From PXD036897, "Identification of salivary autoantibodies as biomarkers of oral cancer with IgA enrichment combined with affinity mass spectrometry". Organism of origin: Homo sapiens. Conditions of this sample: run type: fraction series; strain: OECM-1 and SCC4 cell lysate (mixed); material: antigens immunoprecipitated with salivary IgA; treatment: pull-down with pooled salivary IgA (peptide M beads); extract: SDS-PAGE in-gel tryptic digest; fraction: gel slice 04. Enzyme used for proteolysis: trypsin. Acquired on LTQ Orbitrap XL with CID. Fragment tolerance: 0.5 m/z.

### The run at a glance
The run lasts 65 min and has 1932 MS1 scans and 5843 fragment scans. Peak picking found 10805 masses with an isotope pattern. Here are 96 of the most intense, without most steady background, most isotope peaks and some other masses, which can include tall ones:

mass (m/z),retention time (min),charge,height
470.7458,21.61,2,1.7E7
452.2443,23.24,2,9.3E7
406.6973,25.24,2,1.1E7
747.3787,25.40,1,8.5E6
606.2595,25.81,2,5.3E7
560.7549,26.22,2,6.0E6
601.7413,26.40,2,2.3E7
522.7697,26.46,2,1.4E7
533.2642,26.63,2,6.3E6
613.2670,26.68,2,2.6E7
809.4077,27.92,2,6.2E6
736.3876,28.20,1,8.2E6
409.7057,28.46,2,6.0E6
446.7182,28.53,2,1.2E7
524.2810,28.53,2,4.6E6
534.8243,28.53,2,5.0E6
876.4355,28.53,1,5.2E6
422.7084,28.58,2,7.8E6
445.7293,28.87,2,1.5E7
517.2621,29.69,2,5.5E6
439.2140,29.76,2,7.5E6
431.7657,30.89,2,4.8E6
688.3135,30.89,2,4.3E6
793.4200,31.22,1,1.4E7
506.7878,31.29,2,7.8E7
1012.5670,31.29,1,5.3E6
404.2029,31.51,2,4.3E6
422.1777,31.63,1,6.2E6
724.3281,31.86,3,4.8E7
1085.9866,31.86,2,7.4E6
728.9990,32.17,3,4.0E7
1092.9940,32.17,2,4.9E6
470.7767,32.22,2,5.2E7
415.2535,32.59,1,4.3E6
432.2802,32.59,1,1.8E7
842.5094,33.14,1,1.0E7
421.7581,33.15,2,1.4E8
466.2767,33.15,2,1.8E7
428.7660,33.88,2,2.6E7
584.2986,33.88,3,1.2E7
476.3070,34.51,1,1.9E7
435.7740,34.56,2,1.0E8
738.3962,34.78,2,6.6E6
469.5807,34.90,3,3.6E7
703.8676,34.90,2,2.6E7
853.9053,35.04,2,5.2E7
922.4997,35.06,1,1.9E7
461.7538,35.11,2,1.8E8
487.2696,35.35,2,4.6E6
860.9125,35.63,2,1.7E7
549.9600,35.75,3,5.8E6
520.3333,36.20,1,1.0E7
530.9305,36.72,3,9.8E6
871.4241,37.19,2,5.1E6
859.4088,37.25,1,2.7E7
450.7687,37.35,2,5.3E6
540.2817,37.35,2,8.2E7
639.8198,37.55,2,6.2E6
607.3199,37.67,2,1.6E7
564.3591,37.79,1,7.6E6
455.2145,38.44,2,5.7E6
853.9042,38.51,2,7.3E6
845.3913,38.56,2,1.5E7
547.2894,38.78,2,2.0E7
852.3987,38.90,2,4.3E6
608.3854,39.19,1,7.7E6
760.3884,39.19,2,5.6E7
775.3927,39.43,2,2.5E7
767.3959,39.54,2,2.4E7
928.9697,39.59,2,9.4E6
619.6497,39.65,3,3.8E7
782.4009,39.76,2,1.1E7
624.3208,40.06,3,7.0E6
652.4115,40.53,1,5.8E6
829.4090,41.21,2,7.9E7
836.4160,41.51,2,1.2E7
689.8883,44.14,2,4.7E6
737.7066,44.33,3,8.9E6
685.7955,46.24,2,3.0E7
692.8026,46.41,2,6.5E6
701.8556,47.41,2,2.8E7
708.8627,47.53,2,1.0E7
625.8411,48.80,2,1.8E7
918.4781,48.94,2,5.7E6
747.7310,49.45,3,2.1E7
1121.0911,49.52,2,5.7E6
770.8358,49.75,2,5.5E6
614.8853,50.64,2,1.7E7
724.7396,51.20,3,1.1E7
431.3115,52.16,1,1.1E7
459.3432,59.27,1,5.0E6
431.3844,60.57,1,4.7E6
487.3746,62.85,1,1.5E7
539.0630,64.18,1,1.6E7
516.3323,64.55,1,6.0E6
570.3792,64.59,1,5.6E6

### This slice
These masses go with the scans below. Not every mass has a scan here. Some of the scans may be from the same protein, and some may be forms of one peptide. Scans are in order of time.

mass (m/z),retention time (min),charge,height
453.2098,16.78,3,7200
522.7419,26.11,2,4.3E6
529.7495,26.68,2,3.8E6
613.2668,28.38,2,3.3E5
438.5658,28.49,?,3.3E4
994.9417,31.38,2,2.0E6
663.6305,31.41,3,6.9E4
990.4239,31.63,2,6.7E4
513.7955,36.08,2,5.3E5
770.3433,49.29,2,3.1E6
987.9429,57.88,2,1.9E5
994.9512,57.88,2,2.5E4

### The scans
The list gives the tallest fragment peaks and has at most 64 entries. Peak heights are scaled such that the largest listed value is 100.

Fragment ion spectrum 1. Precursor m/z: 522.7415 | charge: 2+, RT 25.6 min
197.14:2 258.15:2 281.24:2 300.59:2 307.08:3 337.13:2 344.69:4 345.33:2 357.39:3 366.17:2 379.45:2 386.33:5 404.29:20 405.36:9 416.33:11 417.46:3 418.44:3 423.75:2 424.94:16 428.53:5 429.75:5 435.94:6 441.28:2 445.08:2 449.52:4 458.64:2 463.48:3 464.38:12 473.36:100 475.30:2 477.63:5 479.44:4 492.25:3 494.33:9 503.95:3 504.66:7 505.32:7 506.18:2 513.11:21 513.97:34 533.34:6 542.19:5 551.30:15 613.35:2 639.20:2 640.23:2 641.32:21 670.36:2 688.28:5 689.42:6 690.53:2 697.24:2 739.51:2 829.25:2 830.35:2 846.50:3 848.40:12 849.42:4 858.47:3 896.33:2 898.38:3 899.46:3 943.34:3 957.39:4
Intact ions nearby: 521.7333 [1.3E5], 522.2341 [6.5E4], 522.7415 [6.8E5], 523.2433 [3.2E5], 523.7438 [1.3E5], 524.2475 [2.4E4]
Top candidate: VPC[Carbamidomethyl]HFPC[Carbamidomethyl]K
Match confidence: 99%
Also possible: n/a
Annotated peaks:
307.08,y2
404.29,y3
551.30,y4
688.28,y5
344.69,y5 2+
848.40,y6
424.94,y6 2+
473.36,y7 2+
197.14,b2
494.33,b4
641.32,b5
898.38,b7
670.36,y5-H2O
830.35,y6-H2O
613.35,a5
513.97,precursor-H2O 2+
849.42,y6 13C

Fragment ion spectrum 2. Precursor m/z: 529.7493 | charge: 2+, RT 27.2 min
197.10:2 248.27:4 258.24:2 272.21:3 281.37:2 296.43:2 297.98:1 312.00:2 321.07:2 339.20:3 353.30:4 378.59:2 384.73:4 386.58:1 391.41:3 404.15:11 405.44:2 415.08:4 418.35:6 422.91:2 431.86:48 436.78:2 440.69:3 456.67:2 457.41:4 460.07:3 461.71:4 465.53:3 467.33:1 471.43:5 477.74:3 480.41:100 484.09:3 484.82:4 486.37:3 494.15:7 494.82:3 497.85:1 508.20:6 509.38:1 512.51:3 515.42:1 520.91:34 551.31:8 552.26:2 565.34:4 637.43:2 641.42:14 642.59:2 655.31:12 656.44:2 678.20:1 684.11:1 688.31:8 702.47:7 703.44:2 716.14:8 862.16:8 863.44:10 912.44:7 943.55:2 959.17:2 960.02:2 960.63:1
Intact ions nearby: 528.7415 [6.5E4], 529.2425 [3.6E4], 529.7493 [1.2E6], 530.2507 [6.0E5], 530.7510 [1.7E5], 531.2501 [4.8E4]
Against scan 1, this peptide measures about 14.02 Da heavier. Shared peaks include scan 1's b4 and b5. Moved by the same mass: that scan's b7 to 912.44, y2 to 321.07, y3 to 418.35, y4 to 565.34, y5 to 702.47.
Top candidate: VPC[Carbamidomethyl]HFPC[Propionamide]K
Match confidence: 75%
Also possible: n/a
Annotated peaks:
321.07,y2
418.35,y3
565.34,y4
702.47,y5
862.16,y6
431.86,y6 2+
480.41,y7 2+
494.15,b4
641.42,b5
912.44,b7
339.20,b3-H2O
520.91,precursor-H2O 2+
642.59,b5 13C
703.44,y5 13C

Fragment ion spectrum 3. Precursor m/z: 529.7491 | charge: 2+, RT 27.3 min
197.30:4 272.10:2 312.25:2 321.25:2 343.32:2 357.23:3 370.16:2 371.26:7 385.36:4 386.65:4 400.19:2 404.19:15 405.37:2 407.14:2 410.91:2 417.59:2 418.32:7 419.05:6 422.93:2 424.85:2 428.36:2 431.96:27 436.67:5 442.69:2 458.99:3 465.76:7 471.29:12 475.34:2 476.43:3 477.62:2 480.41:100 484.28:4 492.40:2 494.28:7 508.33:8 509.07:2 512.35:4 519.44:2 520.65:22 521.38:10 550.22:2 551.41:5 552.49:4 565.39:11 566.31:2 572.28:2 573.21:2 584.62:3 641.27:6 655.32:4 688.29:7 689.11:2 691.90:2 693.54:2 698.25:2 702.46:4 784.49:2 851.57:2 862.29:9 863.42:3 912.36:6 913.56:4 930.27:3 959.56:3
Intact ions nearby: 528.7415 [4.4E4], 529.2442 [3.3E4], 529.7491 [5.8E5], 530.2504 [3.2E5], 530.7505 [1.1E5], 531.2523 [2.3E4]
Compared with scan 1, this peptide measures about 14.02 Da heavier. The peaks in common include scan 1's b2, y3, y4 and y5. Shifted by that mass, divided by the ion's charge: that scan's b4 to 508.33, b5 to 655.32, b7 to 912.36, y6 to 862.29, y6 2+ to 431.96.
Top candidate: VPC[Propionamide]HFPC[Carbamidomethyl]K
Match confidence: 90%
Also possible: n/a
Annotated peaks:
404.19,y3
551.41,y4
688.29,y5
862.29,y6
431.96,y6 2+
959.56,y7
480.41,y7 2+
197.30,b2
371.26,b3
508.33,b4
655.32,b5
912.36,b7
520.65,precursor-H2O 2+
405.37,y3 13C
689.11,y5 13C
863.42,y6 13C

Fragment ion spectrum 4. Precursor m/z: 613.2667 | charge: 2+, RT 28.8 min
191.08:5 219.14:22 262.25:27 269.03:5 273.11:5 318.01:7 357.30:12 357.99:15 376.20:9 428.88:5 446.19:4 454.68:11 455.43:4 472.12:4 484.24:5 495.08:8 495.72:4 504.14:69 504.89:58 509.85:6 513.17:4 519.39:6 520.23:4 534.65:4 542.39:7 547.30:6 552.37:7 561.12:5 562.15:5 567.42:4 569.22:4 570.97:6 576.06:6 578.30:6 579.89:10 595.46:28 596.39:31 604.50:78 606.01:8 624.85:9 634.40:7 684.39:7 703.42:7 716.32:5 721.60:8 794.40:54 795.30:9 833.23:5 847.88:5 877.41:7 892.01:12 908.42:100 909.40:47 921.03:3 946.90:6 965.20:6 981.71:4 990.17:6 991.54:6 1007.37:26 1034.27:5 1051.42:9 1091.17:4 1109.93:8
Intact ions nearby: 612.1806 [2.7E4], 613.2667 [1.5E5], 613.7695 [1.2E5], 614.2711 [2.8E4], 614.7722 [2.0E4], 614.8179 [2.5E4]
Top candidate: none found

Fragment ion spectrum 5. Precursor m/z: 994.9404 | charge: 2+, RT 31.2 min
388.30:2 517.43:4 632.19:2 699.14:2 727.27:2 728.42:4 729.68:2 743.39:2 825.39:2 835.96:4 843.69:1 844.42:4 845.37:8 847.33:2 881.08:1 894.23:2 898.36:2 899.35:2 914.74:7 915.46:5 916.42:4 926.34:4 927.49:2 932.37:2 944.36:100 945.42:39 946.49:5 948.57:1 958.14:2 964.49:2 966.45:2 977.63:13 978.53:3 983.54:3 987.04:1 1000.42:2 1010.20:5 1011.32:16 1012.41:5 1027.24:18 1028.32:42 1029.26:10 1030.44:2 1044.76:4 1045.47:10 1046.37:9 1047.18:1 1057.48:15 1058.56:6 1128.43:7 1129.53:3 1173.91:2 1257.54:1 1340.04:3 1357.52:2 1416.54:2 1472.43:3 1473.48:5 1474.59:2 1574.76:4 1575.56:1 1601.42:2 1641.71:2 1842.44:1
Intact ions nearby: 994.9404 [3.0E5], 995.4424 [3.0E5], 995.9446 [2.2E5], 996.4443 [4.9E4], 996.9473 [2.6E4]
Top candidate: WNNTGC[Carbamidomethyl]QALPSQDEGPSK
Match confidence: 99%
Also possible: n/a
Annotated peaks:
517.43,y5
632.19,y6
847.33,y8
944.36,y9
1057.48,y10
1128.43,y11
1416.54,y13
1473.48,y14
1574.76,y15
932.37,b8
1045.47,b9
1357.52,b12
1472.43,b13
926.34,y9-H2O
728.42,y14-H2O 2+
835.96,y16-H2O 2+
844.42,b7-NH3
915.46,b8-NH3
1027.24,b9-H2O
1028.32,b9-NH3
945.42,y9 13C
1029.26,b9-NH3 13C
1058.56,y10 13C
1129.53,y11 13C
1474.59,y14 13C

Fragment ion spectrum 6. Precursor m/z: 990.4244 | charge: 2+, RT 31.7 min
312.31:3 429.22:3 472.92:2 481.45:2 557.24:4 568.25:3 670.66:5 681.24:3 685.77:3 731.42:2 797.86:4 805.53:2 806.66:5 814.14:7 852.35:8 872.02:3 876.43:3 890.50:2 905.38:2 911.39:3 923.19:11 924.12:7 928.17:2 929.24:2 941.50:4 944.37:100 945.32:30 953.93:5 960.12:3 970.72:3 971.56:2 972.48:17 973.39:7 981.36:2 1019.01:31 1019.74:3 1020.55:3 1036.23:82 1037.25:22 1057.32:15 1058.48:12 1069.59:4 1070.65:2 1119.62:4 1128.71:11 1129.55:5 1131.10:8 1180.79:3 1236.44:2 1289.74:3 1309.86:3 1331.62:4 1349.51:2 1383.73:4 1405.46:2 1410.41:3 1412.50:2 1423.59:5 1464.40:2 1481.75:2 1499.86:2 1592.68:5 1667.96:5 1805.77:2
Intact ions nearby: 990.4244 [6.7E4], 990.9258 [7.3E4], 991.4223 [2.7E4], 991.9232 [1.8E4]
Top candidate: WNNTGC[Trioxidation]QALPSQDEGPSK
Match confidence: 35%
Also possible: n/a
Annotated peaks:
944.37,y9
1057.32,y10
1128.71,y11
852.35,b7
923.19,b8
1036.23,b9
1592.68,b14
1331.62,b12-NH3
981.36,precursor-H2O 2+
924.12,b8 13C
945.32,y9 13C
1037.25,b9 13C
1058.48,y10 13C
1129.55,y11 13C

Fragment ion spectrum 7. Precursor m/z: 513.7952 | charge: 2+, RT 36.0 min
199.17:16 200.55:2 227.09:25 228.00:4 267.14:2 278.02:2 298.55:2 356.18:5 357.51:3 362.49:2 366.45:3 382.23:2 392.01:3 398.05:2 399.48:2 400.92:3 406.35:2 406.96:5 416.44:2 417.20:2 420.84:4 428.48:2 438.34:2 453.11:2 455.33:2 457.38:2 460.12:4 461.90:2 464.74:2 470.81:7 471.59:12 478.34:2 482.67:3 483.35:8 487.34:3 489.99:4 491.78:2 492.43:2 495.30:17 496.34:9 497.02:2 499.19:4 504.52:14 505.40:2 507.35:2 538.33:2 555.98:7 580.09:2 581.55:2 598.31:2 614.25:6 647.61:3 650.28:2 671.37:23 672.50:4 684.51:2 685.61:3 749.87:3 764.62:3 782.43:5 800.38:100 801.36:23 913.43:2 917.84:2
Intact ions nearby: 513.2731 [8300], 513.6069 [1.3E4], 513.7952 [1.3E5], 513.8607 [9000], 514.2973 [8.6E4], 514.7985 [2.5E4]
Top candidate: IIEGE[Methyl]PNLK
Match confidence: 90%
Also possible: n/a
Annotated peaks:
614.25,y5
671.37,y6
800.38,y7
913.43,y8
457.38,y8 2+
227.09,b2
782.43,y7-H2O
199.17,a2
504.52,precursor-H2O 2+
672.50,y6 13C
801.36,y7 13C

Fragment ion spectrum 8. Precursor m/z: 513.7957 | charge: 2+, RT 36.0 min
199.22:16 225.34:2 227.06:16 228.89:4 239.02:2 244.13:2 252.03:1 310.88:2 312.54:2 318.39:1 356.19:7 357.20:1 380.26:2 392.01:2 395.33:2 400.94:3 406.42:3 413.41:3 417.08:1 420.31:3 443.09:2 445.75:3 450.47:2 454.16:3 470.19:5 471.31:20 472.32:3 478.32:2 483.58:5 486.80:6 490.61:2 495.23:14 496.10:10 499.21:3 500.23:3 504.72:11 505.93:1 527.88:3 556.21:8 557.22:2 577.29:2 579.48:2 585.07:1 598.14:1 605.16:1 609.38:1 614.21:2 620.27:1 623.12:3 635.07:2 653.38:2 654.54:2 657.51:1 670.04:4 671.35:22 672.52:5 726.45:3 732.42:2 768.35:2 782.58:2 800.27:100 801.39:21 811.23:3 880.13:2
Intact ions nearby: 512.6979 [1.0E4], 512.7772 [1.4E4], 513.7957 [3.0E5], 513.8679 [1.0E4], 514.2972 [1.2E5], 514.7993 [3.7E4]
The same precursor as scan 7 and at about the same time. The peaks in common include scan 7's b2, y5, y6 and y7.
Top candidate: IIEGE[Methyl]PNLK
Match confidence: 90%
Also possible: n/a
Annotated peaks:
471.31,y4
614.21,y5
671.35,y6
800.27,y7
227.06,b2
413.41,b4
556.21,b5
454.16,y4-NH3
395.33,b4-H2O
199.22,a2
504.72,precursor-H2O 2+
472.32,y4 13C
557.22,b5 13C
672.52,y6 13C
801.39,y7 13C

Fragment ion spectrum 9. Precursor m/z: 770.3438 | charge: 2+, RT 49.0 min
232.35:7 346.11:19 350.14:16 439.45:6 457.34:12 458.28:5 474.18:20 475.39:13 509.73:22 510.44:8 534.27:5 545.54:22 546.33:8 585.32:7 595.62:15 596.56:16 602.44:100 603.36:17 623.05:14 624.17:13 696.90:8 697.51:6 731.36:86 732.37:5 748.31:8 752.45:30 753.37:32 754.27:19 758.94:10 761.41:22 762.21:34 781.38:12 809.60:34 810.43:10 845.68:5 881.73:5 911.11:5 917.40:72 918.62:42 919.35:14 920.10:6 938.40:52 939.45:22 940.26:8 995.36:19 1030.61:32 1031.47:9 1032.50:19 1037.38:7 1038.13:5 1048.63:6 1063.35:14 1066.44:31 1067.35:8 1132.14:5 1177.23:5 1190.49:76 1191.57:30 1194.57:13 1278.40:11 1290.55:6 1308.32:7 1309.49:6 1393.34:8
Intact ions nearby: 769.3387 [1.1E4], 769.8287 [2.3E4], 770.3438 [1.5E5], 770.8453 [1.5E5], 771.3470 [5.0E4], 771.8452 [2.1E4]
Top candidate: YWC[Carbamidomethyl]LWEGAQNGR
Match confidence: 99%
Also possible: n/a
Annotated peaks:
232.35,y2
346.11,y3
474.18,y4
602.44,y6
731.36,y7
917.40,y8
1030.61,y9
1190.49,y10
350.14,b2
623.05,b4
809.60,b5
938.40,b6
995.36,b7
1066.44,b8
1194.57,b9
1308.32,b10
457.34,y4-NH3
585.32,y6-NH3
1290.55,b10-H2O
781.38,a5
761.41,precursor-H2O 2+
762.21,precursor-NH3 2+
603.36,y6 13C
732.37,y7 13C
810.43,b5 13C
939.45,b6 13C
1031.47,y9 13C
1067.35,b8 13C
1191.57,y10 13C
1309.49,b10 13C

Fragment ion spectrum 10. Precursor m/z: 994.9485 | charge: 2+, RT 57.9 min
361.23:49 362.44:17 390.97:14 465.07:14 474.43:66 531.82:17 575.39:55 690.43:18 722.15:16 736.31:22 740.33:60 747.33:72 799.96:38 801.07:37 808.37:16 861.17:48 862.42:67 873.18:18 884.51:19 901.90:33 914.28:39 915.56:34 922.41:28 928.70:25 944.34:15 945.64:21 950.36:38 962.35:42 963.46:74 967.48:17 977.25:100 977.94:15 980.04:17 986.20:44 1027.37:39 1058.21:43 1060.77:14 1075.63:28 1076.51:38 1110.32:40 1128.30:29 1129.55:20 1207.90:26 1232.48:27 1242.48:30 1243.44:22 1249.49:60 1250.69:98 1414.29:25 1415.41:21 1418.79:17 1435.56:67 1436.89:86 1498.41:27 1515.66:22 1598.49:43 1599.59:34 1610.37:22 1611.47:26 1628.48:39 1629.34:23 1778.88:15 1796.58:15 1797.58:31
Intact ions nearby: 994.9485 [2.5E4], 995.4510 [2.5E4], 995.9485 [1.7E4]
Top candidate: DAGFYWC[Propionamide]LTNGDTLWR
Match confidence: 90%
Also possible: n/a
Annotated peaks:
361.23,y2
474.43,y3
575.39,y4
690.43,y5
747.33,y6
861.17,y7
962.35,y8
1075.63,y9
1249.49,y10
1435.56,y11
1598.49,y12
799.96,y12 2+
901.90,y14 2+
390.97,b4
740.33,b6
914.28,b7
1027.37,b8
1128.30,b9
1242.48,b10
1414.29,b12
1515.66,b13
1628.48,b14
944.34,y8-H2O
1232.48,y10-NH3
722.15,b6-H2O
1110.32,b9-H2O
1498.41,b13-NH3
1611.47,b14-NH3
1796.58,b15-H2O
986.20,precursor-H2O 2+
1243.44,b10 13C
1415.41,b12 13C
1599.59,y12 13C
1629.34,b14 13C

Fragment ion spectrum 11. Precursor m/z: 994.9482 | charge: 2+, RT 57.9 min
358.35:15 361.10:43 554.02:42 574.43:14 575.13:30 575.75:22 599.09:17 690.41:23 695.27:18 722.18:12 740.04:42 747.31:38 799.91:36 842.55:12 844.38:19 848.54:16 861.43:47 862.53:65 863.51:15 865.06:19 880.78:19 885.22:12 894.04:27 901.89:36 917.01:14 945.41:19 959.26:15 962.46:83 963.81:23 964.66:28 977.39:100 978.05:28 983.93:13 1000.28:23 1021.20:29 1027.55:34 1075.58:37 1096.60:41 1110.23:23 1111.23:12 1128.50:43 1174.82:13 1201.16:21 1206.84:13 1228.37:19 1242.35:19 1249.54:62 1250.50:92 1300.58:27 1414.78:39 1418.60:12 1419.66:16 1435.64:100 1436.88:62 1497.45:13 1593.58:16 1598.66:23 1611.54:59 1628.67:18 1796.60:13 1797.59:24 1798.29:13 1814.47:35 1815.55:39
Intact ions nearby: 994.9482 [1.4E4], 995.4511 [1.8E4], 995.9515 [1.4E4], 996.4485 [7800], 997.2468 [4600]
The same precursor as scan 10 and at about the same time. Recurring here: scan 10's y7, y8, y9, y10, y11, y12, y12 2+ and y14 2+.
Top candidate: DAGFYWC[Propionamide]LTNGDTLWR
Match confidence: 90%
Also possible: n/a
Annotated peaks:
361.10,y2
575.13,y4
690.41,y5
747.31,y6
861.43,y7
962.46,y8
1075.58,y9
1249.54,y10
1435.64,y11
1598.66,y12
799.91,y12 2+
901.89,y14 2+
554.02,b5
740.04,b6
1027.55,b8
1128.50,b9
1242.35,b10
1414.78,b12
1628.67,b14
844.38,y7-NH3
945.41,y8-NH3
1418.60,y11-NH3
722.18,b6-H2O
1497.45,b13-H2O
1796.60,b15-H2O
1797.59,b15-NH3

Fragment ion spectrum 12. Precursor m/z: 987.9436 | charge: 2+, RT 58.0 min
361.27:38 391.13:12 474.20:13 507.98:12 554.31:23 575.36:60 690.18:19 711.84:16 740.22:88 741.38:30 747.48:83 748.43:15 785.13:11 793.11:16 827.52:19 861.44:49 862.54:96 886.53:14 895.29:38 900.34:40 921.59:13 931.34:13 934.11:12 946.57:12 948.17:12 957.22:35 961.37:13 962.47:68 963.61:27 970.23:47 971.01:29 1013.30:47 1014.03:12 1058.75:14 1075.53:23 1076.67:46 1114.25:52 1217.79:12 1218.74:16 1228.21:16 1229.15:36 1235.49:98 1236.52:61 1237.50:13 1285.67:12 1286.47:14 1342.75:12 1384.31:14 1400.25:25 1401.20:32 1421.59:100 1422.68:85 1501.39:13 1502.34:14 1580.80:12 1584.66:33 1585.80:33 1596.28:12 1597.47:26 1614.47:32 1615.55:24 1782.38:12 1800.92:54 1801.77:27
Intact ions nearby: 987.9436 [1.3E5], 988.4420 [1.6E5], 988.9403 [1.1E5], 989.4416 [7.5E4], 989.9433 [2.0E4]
Against scan 11, this peptide measures about 14.01 Da lighter. Recurring here: scan 11's b6, y2, y4, y5, y6, y7, y8 and y9. Moved by the same mass: scan 11's b8 to 1013.30, b9 to 1114.25, b14 to 1614.47, y10 to 1235.49, y11 to 1421.59.
Top candidate: DAGFYWC[Carbamidomethyl]LTNGDTLWR
Match confidence: 99%
Also possible: n/a
Annotated peaks:
361.27,y2
474.20,y3
575.36,y4
690.18,y5
747.48,y6
861.44,y7
962.47,y8
1075.53,y9
1235.49,y10
1421.59,y11
1584.66,y12
793.11,y12 2+
895.29,y14 2+
391.13,b4
554.31,b5
740.22,b6
900.34,b7
1013.30,b8
1114.25,b9
1285.67,b11
1501.39,b13
1614.47,b14
1800.92,b15
921.59,y15-H2O 2+
741.38,b6 13C
748.43,y6 13C
963.61,y8 13C
1236.52,y10 13C
1422.68,y11 13C
1502.34,b13 13C
1585.80,y12 13C
1615.55,b14 13C
1801.77,b15 13C

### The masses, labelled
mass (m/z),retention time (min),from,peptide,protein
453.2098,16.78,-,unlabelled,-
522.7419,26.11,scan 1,VPC[Carbamidomethyl]HFPC[Carbamidomethyl]K,PIGR
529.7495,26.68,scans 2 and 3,VPC[Propionamide]HFPC[Carbamidomethyl]K,PIGR
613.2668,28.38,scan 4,unlabelled,-
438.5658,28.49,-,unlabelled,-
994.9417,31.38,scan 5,WNNTGC[Carbamidomethyl]QALPSQDEGPSK,PIGR
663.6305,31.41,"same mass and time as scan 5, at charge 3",WNNTGC[Carbamidomethyl]QALPSQDEGPSK,PIGR
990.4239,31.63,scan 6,WNNTGC[Trioxidation]QALPSQDEGPSK (only a guess),"PIGR, if the peptide is right"
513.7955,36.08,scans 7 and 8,IIEGE[Methyl]PNLK,PIGR
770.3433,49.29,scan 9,YWC[Carbamidomethyl]LWEGAQNGR,PIGR
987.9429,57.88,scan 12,DAGFYWC[Carbamidomethyl]LTNGDTLWR,PIGR
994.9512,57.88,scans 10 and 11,DAGFYWC[Propionamide]LTNGDTLWR,PIGR

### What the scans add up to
- Scans 1, 3, 5, 7, 8, 9, 10, 11 and 12: 5 peptides of Polymeric immunoglobulin receptor (PIGR, P01833). These scans cover residues 383-394, 435-450, 457-465, 480-487 and 498-515 of its 764 residues. Scans 2 and 6 may belong here too.